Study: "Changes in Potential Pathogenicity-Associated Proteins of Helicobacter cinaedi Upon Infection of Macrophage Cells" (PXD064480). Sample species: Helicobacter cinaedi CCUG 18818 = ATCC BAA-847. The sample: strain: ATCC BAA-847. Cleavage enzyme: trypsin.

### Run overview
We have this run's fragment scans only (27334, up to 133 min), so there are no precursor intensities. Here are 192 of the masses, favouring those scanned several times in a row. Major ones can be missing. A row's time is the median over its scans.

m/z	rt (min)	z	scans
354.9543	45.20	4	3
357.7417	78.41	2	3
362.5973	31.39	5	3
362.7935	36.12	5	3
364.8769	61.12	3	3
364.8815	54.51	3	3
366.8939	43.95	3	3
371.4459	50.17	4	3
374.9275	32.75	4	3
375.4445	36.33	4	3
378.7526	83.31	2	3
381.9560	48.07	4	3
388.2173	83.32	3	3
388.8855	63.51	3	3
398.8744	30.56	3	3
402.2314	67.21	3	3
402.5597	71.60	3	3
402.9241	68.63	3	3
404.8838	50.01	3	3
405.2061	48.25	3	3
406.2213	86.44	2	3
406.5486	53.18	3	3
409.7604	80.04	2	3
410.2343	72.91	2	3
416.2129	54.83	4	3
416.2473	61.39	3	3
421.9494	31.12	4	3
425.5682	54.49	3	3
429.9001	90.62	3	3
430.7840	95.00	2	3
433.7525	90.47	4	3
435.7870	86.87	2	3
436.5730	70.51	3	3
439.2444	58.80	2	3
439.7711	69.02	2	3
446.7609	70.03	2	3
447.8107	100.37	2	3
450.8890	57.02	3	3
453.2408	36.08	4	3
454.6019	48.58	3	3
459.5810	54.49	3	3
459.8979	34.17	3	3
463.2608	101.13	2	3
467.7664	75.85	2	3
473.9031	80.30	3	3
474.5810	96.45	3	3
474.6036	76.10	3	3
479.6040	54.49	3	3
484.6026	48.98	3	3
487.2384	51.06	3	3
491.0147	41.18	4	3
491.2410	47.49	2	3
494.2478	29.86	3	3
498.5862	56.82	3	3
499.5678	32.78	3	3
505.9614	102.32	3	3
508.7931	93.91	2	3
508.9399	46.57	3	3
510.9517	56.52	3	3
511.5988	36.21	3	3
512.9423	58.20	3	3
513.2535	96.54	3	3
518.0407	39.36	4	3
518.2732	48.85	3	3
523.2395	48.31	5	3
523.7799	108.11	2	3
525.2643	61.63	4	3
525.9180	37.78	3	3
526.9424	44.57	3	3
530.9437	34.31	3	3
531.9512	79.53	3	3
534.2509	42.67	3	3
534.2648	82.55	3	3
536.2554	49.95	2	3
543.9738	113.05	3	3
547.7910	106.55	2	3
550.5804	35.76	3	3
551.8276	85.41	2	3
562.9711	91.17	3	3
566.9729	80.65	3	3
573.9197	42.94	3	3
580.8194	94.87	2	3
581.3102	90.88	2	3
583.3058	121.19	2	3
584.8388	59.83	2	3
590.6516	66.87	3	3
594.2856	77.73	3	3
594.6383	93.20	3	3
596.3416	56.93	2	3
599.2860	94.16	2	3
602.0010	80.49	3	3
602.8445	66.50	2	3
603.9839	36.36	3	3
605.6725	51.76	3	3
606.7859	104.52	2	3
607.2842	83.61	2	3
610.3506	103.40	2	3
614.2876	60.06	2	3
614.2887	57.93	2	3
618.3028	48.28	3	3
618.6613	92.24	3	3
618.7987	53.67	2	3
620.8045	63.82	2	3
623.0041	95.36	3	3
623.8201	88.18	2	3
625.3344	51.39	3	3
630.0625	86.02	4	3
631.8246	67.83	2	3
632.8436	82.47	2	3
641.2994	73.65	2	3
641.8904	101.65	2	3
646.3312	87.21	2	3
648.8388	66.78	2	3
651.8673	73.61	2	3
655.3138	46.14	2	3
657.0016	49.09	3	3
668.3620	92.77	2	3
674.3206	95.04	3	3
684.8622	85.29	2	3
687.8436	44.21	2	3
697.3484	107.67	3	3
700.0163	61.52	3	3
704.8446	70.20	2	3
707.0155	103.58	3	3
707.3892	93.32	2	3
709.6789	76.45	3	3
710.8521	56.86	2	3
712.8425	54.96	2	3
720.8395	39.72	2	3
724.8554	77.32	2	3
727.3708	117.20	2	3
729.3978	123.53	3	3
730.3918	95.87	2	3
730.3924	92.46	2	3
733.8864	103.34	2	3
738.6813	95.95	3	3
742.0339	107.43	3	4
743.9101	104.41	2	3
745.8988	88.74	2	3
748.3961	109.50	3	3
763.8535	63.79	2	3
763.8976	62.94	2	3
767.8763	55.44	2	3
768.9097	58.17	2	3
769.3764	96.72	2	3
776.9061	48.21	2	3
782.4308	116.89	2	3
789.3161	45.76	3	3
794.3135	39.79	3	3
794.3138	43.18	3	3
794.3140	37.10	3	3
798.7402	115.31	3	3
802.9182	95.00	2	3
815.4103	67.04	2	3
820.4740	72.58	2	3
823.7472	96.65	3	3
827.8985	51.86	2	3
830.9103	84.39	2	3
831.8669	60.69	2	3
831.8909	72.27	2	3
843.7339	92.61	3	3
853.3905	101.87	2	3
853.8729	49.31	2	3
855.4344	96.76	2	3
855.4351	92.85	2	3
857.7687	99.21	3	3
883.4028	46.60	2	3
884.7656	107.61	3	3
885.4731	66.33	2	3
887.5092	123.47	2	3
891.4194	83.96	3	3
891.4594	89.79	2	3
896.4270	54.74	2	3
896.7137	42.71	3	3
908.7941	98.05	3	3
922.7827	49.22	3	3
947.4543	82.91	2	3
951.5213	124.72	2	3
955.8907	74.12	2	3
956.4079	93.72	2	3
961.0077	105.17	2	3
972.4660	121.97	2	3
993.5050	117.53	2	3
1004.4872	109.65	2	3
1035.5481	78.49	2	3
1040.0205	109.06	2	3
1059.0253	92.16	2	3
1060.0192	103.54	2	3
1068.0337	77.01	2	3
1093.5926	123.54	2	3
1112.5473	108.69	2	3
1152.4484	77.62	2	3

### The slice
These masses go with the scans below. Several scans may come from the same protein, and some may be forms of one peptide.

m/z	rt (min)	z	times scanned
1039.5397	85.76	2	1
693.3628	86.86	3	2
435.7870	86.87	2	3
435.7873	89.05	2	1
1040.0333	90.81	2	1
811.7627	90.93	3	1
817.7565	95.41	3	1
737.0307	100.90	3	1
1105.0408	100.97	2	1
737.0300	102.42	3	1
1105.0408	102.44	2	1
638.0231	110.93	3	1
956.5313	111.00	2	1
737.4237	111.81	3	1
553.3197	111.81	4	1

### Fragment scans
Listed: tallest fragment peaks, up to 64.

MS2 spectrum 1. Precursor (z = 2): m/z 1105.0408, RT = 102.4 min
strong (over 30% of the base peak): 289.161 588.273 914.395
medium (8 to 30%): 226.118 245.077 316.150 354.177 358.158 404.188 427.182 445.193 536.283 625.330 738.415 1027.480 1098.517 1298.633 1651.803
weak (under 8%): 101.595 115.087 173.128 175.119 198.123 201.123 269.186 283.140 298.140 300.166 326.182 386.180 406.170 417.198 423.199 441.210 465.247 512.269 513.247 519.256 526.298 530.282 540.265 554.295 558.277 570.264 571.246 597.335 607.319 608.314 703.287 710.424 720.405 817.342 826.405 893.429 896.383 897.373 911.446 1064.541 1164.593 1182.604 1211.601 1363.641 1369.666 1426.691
Annotation: 173.128 a2, 175.119 y1, 198.123 PQ-CO internal, 201.123 b2, 226.118 PQ internal, 245.077 DE internal, 283.140 PQG internal, 289.161 y3, 298.140 b3-H2O, 316.150 b3, 354.177 PQGA internal, 358.158 IDE internal, 386.180 y4-H2O, 404.188 y4, 417.198 a4, 427.182 b4-H2O, 441.210 PQGAS internal, 445.193 b4, 530.282 a5, 540.265 b5-H2O, 554.295 PQGASI internal, 558.277 b5, 570.264 y6-H2O, 571.246 y6-NH3, 588.273 y6, 817.342 y8, 826.405 y17^2+, 893.429 b9-H2O, 896.383 y9-H2O, 897.373 y9-NH3, 911.446 b9, 914.395 y9, 1027.480 y10, 1098.517 y11, 1164.593 b12-H2O, 1182.604 b12, 1211.601 y12, 1298.633 y13, 1369.666 y14, 1426.691 y15, 1651.803 y17
Proposed peptide: SIDELPQGASIAIPNDPSN(+0.98)GGR
Estimated confidence: almost certain
Protein: Lipoprotein (yaeC, A0AAI8QHT6)

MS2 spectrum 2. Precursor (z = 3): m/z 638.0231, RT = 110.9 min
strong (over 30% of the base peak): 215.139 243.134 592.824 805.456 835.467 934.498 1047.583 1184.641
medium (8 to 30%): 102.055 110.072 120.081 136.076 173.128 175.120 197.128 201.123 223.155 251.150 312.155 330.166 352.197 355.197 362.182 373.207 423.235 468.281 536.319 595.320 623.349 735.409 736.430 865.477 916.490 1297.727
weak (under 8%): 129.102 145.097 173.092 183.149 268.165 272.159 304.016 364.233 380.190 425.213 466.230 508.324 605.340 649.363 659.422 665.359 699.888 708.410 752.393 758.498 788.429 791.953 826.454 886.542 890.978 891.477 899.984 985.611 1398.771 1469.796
Annotation: 102.055 Imm-E, 110.072 Imm-H, 136.076 Imm-Y, 145.097 AT-CO internal, 173.092 AT internal, 173.128 SI-CO internal, 175.120 y1, 201.123 SI internal, 215.139 a2, 223.155 IH-CO internal, 243.134 b2, 251.150 IH internal, 268.165 PIG internal, 272.159 SIA internal, 312.155 b3-H2O, 330.166 b3, 352.197 TIH internal, 362.182 HIE-H2O internal, 364.233 IHI internal, 373.207 SIAT internal, 380.190 HIE internal, 423.235 ATIH internal, 425.213 y3, 592.824 y10^2+, 595.320 y5, 649.363 y11^2+, 699.888 y12^2+, 708.410 y6, 735.409 y13^2+, 788.429 y7-NH3, 791.953 y14^2+, 805.456 y7, 826.454 y15-H2O^2+, 835.467 y15^2+, 865.477 b8, 890.978 y16-H2O^2+, 891.477 y16-NH3^2+, 899.984 y16^2+, 916.490 y8-H2O, 934.498 y8, 1047.583 y9, 1184.641 y10, 1297.727 y11, 1398.771 y12, 1469.796 y13
Proposed peptide: LESIATIHIEPIGLYSR
Estimated confidence: almost certain
Protein: Lipoprotein (yaeC, A0AAI8QHT6)

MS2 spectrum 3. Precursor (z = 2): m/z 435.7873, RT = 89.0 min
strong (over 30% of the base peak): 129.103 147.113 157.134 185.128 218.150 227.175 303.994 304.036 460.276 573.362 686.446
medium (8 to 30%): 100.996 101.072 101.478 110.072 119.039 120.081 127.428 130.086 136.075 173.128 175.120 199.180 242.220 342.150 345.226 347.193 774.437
Annotation: 129.103 y1-H2O, 130.086 y1-NH3, 147.113 y1, 157.134 a2, 185.128 b2, 199.180 LL-CO internal, 218.150 y2, 227.175 LL internal, 347.193 y3, 460.276 y4, 573.362 y5, 686.446 y6
Proposed peptide: ALLLLEAK
Estimated confidence: almost certain
Protein: Lipoprotein (yaeC, A0AAI8QHT6)

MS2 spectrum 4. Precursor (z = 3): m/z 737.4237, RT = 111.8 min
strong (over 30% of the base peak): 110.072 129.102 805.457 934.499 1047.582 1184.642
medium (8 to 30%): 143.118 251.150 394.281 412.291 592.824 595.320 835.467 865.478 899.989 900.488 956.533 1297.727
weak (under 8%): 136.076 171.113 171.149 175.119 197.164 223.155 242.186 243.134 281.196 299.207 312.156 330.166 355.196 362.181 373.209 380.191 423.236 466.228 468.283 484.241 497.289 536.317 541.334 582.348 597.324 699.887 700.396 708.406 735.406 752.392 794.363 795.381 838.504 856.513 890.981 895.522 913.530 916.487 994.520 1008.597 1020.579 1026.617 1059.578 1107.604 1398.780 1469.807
Relative to scan 2, the neutral mass is about 298.20 Da heavier. The peaks in common include that scan's y10^2+, y11, y12, y12^2+, y13, y13^2+, y15^2+ and y16^2+. Moved by the same mass: scan 2's b2 to 541.334 (b5 here).
Annotation: 110.072 Imm-H, 136.076 Imm-Y, 143.118 a2, 171.113 b2, 175.119 y1, 223.155 IH-CO internal, 242.186 LK internal, 243.134 LE internal, 251.150 IH internal, 281.196 b3-H2O, 299.207 b3, 312.156 LES-H2O internal, 330.166 LES internal, 362.181 HIE-H2O internal, 373.209 SIAT internal, 380.191 HIE internal, 394.281 b4-H2O, 412.291 b4, 423.236 ATIH internal, 541.334 b5, 582.348 b11^2+, 592.824 y10^2+, 595.320 y5, 699.887 y12^2+, 708.406 y6, 735.406 y13^2+, 805.457 y7, 835.467 y15^2+, 890.981 y16-H2O^2+, 895.522 b9-H2O, 899.989 y16^2+, 900.488 y16^2+ isotope, 913.530 b9, 916.487 y8-H2O, 934.499 y8, 956.533 y17^2+, 1020.579 y18^2+, 1026.617 b10, 1047.582 y9, 1184.642 y10, 1297.727 y11, 1398.780 y12, 1469.807 y13
Proposed peptide: GLKLESIATIHIEPIGLYSR
Estimated confidence: almost certain
Protein: Lipoprotein (yaeC, A0AAI8QHT6)

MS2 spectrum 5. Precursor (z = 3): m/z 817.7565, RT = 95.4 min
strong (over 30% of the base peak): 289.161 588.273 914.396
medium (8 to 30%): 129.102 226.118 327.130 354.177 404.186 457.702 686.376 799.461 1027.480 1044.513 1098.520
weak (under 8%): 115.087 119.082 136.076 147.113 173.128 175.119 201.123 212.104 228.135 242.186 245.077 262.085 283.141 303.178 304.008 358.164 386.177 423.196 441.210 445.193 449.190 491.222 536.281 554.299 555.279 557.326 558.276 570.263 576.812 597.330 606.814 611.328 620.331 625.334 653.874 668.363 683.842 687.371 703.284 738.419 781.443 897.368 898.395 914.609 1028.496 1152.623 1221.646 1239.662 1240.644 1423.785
Annotation: 173.128 SI-CO internal, 175.119 y1, 201.123 SI internal, 212.104 PN internal, 226.118 PQ internal, 242.186 b2, 245.077 DE internal, 283.141 PQG internal, 289.161 y3, 327.130 PND internal, 354.177 PQGA internal, 358.164 IDE internal, 386.177 y4-H2O, 404.186 y4, 441.210 PQGAS internal, 445.193 SIDE internal, 449.190 y9-NH3^2+, 457.702 y9^2+, 491.222 y5, 557.326 b5, 570.263 y6-H2O, 576.812 b11^2+, 588.273 y6, 611.328 b12-H2O^2+, 620.331 b12^2+, 668.363 b6-H2O, 686.376 b6, 781.443 b7-H2O, 799.461 b7, 897.368 y9-NH3, 914.396 y9, 1027.480 y10, 1098.520 y11, 1152.623 b11, 1221.646 b12-H2O, 1239.662 b12, 1423.785 b14
Proposed peptide: LKSIDELPQGASIAIPNDPSN(+0.98)GGR selected as M+1
Estimated confidence: highly likely
Protein: Lipoprotein (yaeC, A0AAI8QHT6)

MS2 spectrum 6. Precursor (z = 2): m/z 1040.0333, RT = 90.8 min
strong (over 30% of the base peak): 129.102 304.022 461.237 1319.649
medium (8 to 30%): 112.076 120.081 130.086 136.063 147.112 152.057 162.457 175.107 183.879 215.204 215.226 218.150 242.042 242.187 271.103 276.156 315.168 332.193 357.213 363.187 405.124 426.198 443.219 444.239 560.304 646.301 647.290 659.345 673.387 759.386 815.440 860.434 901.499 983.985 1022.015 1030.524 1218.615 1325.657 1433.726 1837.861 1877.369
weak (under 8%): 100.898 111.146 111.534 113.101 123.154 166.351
Annotation: 129.102 y1-H2O, 130.086 y1-NH3, 147.112 y1, 218.150 y2, 242.187 b2, 315.168 y3-NH3, 332.193 y3, 357.213 b3, 405.124 DSSN(+0.98) internal, 443.219 y4-H2O, 444.239 b4, 461.237 y4, 560.304 y5, 646.301 b6, 673.387 y6, 759.386 b7, 860.434 b8, 901.499 y8, 1030.524 y9, 1218.615 y11, 1319.649 y12
Proposed peptide: LKDSSN(+0.98)LTSTELDIVENAK selected as M+1
Estimated confidence: highly likely
Protein: Lipoprotein (yaeC, A0AAI8QHT6)

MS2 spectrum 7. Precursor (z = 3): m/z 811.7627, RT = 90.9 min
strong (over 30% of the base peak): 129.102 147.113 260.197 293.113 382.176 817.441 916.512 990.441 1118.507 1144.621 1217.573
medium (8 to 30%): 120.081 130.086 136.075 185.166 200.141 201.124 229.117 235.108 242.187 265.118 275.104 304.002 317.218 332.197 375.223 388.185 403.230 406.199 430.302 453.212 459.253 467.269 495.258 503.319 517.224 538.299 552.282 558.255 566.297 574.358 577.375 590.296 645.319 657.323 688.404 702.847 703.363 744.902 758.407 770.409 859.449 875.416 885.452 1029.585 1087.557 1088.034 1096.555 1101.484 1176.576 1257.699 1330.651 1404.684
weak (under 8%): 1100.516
Annotation: 129.102 y1-H2O, 130.086 y1-NH3, 147.113 y1, 242.187 b2, 260.197 y2, 375.223 y3, 503.319 y4, 574.358 y5, 645.319 b6, 688.404 y6, 702.847 b13^2+, 758.407 b7, 817.441 y7, 859.449 b8, 916.512 y8, 1029.585 y9, 1087.557 b20^2+, 1088.034 y20-NH3^2+, 1096.555 y20^2+, 1144.621 y10, 1176.576 b11, 1257.699 y11, 1404.684 b13
Proposed peptide: LKDSSNLTSTELDIVENAKDIK
Estimated confidence: almost certain
Protein: Lipoprotein (yaeC, A0AAI8QHT6)

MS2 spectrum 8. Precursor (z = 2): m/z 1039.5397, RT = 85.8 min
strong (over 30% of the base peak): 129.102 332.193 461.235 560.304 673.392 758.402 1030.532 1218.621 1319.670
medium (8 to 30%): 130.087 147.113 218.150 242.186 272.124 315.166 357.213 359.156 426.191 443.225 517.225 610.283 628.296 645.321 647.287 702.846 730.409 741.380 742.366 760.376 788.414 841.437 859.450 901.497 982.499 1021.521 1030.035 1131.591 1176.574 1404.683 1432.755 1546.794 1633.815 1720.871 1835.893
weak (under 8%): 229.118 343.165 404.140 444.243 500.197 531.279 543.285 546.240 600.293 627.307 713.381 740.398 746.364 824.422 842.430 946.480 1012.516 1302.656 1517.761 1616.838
Annotation: 129.102 y1-H2O, 130.087 y1-NH3, 147.113 y1, 218.150 y2, 229.118 LD internal, 242.186 b2, 315.166 y3-NH3, 332.193 y3, 357.213 b3, 404.140 DSSN internal, 443.225 y4-H2O, 444.243 b4, 461.235 y4, 531.279 b5, 560.304 y5, 627.307 b6-H2O, 628.296 b6-NH3, 645.321 b6, 673.392 y6, 702.846 b13^2+, 730.409 a7, 740.398 b7-H2O, 741.380 b7-NH3, 758.402 b7, 788.414 y7, 841.437 b8-H2O, 842.430 b8-NH3, 859.450 b8, 901.497 y8, 946.480 b9, 982.499 y18^2+, 1030.035 precursor-H2O^2+, 1030.532 y9, 1131.591 y10, 1176.574 b11, 1218.621 y11, 1319.670 y12, 1404.683 b13, 1432.755 y13, 1517.761 b14, 1546.794 y14, 1616.838 b15, 1633.815 y15, 1720.871 y16, 1835.893 y17
Proposed peptide: LKDSSNLTSTELDIVENAK selected as M+1
Estimated confidence: almost certain
Protein: Lipoprotein (yaeC, A0AAI8QHT6)

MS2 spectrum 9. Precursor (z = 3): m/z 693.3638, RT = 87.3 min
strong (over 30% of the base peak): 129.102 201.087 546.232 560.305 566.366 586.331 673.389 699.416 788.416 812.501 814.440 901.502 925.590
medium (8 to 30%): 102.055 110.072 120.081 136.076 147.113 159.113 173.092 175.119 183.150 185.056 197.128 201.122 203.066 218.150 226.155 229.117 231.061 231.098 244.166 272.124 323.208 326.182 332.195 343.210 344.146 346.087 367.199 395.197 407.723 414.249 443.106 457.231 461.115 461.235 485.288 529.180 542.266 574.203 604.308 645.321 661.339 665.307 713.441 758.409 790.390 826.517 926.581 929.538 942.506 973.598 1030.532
Annotation: 102.055 Imm-E, 129.102 y1-H2O, 147.113 y1, 201.122 y2-NH3, 218.150 y2, 332.195 y3, 457.231 DIVE internal, 461.235 y4, 560.305 y5, 645.321 b6, 673.389 y6, 758.409 b7, 788.416 y7, 901.502 y8, 1030.532 y9
Proposed peptide: LKDSSNLTSTELDIVENAK selected as M+1
Estimated confidence: almost certain
Protein: Lipoprotein (yaeC, A0AAI8QHT6)

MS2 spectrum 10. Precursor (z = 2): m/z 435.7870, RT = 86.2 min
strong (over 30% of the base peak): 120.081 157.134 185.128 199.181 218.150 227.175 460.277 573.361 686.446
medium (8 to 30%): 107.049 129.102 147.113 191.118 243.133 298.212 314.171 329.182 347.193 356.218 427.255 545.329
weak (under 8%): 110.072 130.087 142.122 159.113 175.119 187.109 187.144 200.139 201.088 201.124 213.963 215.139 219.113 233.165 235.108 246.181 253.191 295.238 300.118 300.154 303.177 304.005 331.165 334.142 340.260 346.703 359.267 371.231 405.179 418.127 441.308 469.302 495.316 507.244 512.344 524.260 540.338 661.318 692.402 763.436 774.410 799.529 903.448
The same precursor as scan 3, but 3 min earlier. The peaks in common include scan 3's b2, y1, y2, y3, y4, y5 and y6.
Annotation: 129.102 y1-H2O, 130.087 y1-NH3, 147.113 y1, 157.134 a2, 185.128 b2, 199.181 LL-CO internal, 200.139 y2-H2O, 201.088 EA internal, 201.124 y2-NH3, 215.139 LE-CO internal, 218.150 y2, 227.175 LL internal, 243.133 LE internal, 298.212 b3, 314.171 LEA internal, 329.182 y3-H2O, 340.260 LLL internal, 347.193 y3, 356.218 LLE internal, 427.255 LLEA internal, 460.277 y4, 469.302 LLLE internal, 573.361 y5, 686.446 y6, 799.529 y7
Proposed peptide: ALLLLEAK
Estimated confidence: almost certain
Protein: Lipoprotein (yaeC, A0AAI8QHT6)

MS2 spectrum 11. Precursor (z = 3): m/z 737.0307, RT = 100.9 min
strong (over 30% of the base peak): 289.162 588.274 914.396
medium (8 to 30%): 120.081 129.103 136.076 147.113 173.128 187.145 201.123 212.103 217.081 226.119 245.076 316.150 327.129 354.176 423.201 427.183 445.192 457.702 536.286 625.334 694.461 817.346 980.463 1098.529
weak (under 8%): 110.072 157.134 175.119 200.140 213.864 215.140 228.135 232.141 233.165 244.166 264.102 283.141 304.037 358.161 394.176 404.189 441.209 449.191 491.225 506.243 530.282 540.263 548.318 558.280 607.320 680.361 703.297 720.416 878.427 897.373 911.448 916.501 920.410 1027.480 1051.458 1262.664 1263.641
The same neutral mass as scan 1, at another charge, but 2 min earlier. The peaks in common include scan 1's b9, y1, y3, y4, y6, y8, y9 and y10.
Annotation: 173.128 a2, 175.119 y1, 201.123 b2, 212.103 PN internal, 217.081 DE-CO internal, 226.119 PQ internal, 232.141 y2, 245.076 DE internal, 283.141 PQG internal, 289.162 y3, 316.150 b3, 327.129 PND internal, 354.176 PQGA internal, 358.161 IDE internal, 404.189 y4, 427.183 b4-H2O, 441.209 PQGAS internal, 445.192 b4, 449.191 y9-NH3^2+, 457.702 y9^2+, 491.225 y5, 530.282 a5, 540.263 b5-H2O, 558.280 b5, 588.274 y6, 703.297 y7, 817.346 y8, 897.373 y9-NH3, 911.448 b9, 914.396 y9, 980.463 b10-H2O, 1027.480 y10
Proposed peptide: SIDELPQGASIAIPNDPSN(+0.98)GGR
Estimated confidence: almost certain
Protein: Lipoprotein (yaeC, A0AAI8QHT6)

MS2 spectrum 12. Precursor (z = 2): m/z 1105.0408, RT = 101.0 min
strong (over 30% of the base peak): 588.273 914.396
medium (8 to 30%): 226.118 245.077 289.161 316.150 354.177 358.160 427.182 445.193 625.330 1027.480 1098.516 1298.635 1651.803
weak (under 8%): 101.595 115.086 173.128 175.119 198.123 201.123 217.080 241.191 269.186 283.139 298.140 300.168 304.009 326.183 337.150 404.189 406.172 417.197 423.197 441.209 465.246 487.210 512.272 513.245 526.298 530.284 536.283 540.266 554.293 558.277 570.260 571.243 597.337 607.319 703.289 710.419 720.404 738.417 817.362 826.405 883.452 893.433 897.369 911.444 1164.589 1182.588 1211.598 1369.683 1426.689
The same precursor as scan 1. Recurring here: scan 1's y9, y10, y11, y12, y13, y15, y17 and y17^2+.
Annotation: 173.128 a2, 175.119 y1, 198.123 PQ-CO internal, 201.123 b2, 217.080 DE-CO internal, 226.118 PQ internal, 245.077 DE internal, 283.139 PQG internal, 289.161 y3, 298.140 b3-H2O, 316.150 b3, 354.177 PQGA internal, 358.160 IDE internal, 404.189 y4, 417.197 a4, 427.182 b4-H2O, 441.209 PQGAS internal, 445.193 b4, 530.284 a5, 540.266 b5-H2O, 554.293 PQGASI internal, 558.277 b5, 570.260 y6-H2O, 571.243 y6-NH3, 588.273 y6, 826.405 y17^2+, 883.452 a9, 893.433 b9-H2O, 897.369 y9-NH3, 911.444 b9, 914.396 y9, 1027.480 y10, 1098.516 y11, 1164.589 b12-H2O, 1211.598 y12, 1298.635 y13, 1426.689 y15, 1651.803 y17
Proposed peptide: SIDELPQGASIAIPNDPSN(+0.98)GGR
Estimated confidence: almost certain
Protein: Lipoprotein (yaeC, A0AAI8QHT6)

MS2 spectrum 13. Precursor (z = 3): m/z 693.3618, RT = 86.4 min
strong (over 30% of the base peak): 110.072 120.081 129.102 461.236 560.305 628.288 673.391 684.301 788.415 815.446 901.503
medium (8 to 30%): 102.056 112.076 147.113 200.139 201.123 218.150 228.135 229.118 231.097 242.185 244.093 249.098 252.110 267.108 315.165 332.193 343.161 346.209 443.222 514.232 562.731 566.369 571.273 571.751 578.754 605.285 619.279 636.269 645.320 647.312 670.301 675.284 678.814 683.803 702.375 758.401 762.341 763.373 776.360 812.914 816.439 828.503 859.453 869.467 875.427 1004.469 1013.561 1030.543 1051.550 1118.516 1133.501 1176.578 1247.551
Annotation: 102.056 Imm-E, 129.102 y1-H2O, 147.113 y1, 200.139 y2-H2O, 201.123 y2-NH3, 218.150 y2, 242.185 b2, 315.165 y3-NH3, 332.193 y3, 343.161 VEN internal, 443.222 y4-H2O, 461.236 y4, 560.305 y5, 628.288 b6-NH3, 645.320 b6, 673.391 y6, 758.401 b7, 788.415 y7, 859.453 b8, 901.503 y8, 1030.543 y9, 1176.578 b11
Proposed peptide: LKDSSNLTSTELDIVENAK selected as M+1
Estimated confidence: almost certain
Protein: Lipoprotein (yaeC, A0AAI8QHT6)

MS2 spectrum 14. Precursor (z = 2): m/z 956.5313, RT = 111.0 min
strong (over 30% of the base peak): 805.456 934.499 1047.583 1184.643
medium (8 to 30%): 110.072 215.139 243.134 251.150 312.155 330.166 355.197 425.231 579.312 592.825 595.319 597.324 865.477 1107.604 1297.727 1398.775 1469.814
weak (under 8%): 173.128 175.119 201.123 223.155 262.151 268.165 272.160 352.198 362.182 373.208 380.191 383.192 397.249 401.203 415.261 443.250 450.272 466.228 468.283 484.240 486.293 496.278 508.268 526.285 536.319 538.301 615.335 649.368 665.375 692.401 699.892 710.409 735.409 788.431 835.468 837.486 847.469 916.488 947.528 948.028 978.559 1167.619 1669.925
Same neutral mass as scan 2, at another charge and at about the same time. Recurring here: that scan's y10^2+, y11, y11^2+, y12, y12^2+, y13, y13^2+ and y15^2+.
Annotation: 110.072 Imm-H, 173.128 SI-CO internal, 175.119 y1, 201.123 SI internal, 215.139 a2, 223.155 IH-CO internal, 243.134 b2, 251.150 IH internal, 262.151 y2, 268.165 PIG internal, 272.160 SIA internal, 312.155 b3-H2O, 330.166 b3, 352.198 TIH internal, 362.182 HIE-H2O internal, 373.208 SIAT internal, 380.191 HIE internal, 401.203 ESIA internal, 443.250 b4, 496.278 b5-H2O, 538.301 y4, 592.825 y10^2+, 595.319 y5, 597.324 b6-H2O, 615.335 b6, 649.368 y11^2+, 699.892 y12^2+, 710.409 b7-H2O, 735.409 y13^2+, 788.431 y7-NH3, 805.456 y7, 835.468 y15^2+, 837.486 a8, 847.469 b8-H2O, 865.477 b8, 916.488 y8-H2O, 934.499 y8, 947.528 precursor-H2O^2+, 948.028 precursor-H2O^2+ isotope, 978.559 b9, 1047.583 y9, 1107.604 b10, 1167.619 y10-NH3, 1184.643 y10, 1297.727 y11, 1398.775 y12, 1469.814 y13, 1669.925 y15
Proposed peptide: LESIATIHIEPIGLYSR
Estimated confidence: almost certain
Protein: Lipoprotein (yaeC, A0AAI8QHT6)

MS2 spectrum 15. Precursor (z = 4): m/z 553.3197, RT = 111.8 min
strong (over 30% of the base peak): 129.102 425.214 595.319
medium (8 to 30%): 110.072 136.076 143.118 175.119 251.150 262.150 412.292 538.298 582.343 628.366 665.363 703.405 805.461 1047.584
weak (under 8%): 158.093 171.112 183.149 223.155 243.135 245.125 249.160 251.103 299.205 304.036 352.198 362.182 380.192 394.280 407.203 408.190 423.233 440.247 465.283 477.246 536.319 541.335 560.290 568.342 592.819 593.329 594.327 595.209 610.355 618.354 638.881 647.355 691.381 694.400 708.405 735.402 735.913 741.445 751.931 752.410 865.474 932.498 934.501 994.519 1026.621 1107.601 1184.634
Same neutral mass as scan 4, at another charge and at about the same time. The peaks in common include scan 4's y5, y6, y7, y8, y9, y10, y10^2+ and y13^2+.
Annotation: 110.072 Imm-H, 136.076 Imm-Y, 143.118 a2, 158.093 y1-NH3, 171.112 b2, 175.119 y1, 223.155 IH-CO internal, 243.135 LE internal, 245.125 y2-NH3, 251.103 YS internal, 251.150 IH internal, 262.150 y2, 299.205 b3, 352.198 TIH internal, 362.182 HIE-H2O internal, 380.192 HIE internal, 394.280 b4-H2O, 407.203 y3-H2O, 408.190 y3-NH3, 412.292 b4, 423.233 ATIH internal, 425.214 y3, 465.283 TIHI internal, 477.246 HIEP internal, 538.298 y4, 541.335 b5, 582.343 b11^2+, 592.819 y10^2+, 595.319 y5, 610.355 b6-H2O, 628.366 b6, 638.881 b12^2+, 691.381 y6-NH3, 694.400 b13-H2O^2+, 703.405 b13^2+, 708.405 y6, 735.402 y13^2+, 741.445 b7, 751.931 b14^2+, 805.461 y7, 934.501 y8, 1026.621 b10, 1047.584 y9, 1184.634 y10
Proposed peptide: GLKLESIATIHIEPIGLYSR
Estimated confidence: almost certain
Protein: Lipoprotein (yaeC, A0AAI8QHT6)

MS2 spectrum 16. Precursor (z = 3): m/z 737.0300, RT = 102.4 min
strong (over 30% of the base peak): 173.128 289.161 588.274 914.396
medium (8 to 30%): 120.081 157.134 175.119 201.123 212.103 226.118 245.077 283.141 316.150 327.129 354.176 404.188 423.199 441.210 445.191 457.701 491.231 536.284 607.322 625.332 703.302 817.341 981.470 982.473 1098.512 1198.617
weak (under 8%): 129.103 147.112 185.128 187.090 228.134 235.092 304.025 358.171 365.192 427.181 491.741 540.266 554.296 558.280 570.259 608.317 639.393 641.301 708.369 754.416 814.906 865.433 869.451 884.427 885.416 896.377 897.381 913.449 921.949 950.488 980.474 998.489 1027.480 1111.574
The same neutral mass as scan 1, in a different charge state and at about the same time. The peaks in common include scan 1's y1, y3, y4, y6, y8, y9, y10 and y11.
Annotation: 157.134 IA-CO internal, 173.128 a2, 175.119 y1, 185.128 IA internal, 201.123 b2, 212.103 PN internal, 226.118 PQ internal, 245.077 DE internal, 283.141 PQG internal, 289.161 y3, 316.150 b3, 327.129 PND internal, 354.176 PQGA internal, 404.188 y4, 427.181 b4-H2O, 441.210 PQGAS internal, 445.191 b4, 457.701 y9^2+, 540.266 b5-H2O, 554.296 PQGASI internal, 558.280 b5, 570.259 y6-H2O, 588.274 y6, 641.301 y13-NH3^2+, 703.302 y7, 817.341 y8, 896.377 y9-H2O, 914.396 y9, 980.474 b10-H2O, 1027.480 y10, 1098.512 y11
Proposed peptide: SIDELPQGASIAIPNDPSN(+0.98)GGR
Estimated confidence: almost certain
Protein: Lipoprotein (yaeC, A0AAI8QHT6)

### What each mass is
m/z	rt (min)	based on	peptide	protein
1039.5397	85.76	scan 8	LKDSSNLTSTELDIVENAK selected as M+1	yaeC
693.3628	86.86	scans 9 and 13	LKDSSNLTSTELDIVENAK selected as M+1	yaeC
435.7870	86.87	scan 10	ALLLLEAK	yaeC
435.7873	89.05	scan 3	ALLLLEAK	yaeC
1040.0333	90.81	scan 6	LKDSSN(+0.98)LTSTELDIVENAK selected as M+1	yaeC
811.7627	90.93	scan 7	LKDSSNLTSTELDIVENAKDIK	yaeC
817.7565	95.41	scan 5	LKSIDELPQGASIAIPNDPSN(+0.98)GGR selected as M+1	yaeC
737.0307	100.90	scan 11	SIDELPQGASIAIPNDPSN(+0.98)GGR	yaeC
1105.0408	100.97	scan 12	SIDELPQGASIAIPNDPSN(+0.98)GGR	yaeC
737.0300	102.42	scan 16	SIDELPQGASIAIPNDPSN(+0.98)GGR	yaeC
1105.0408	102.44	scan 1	SIDELPQGASIAIPNDPSN(+0.98)GGR	yaeC
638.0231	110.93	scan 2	LESIATIHIEPIGLYSR	yaeC
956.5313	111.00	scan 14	LESIATIHIEPIGLYSR	yaeC
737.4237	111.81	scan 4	GLKLESIATIHIEPIGLYSR	yaeC
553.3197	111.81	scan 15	GLKLESIATIHIEPIGLYSR	yaeC

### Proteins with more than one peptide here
- Scans 1, 2, 3, 4, 5, 6, 7, 8, 9, 10, 11, 12, 13, 14, 15 and 16: 7 peptides of Lipoprotein (yaeC, A0AAI8QHT6). These scans cover residues 105-124, 126-157 and 162-183 of its 273 residues.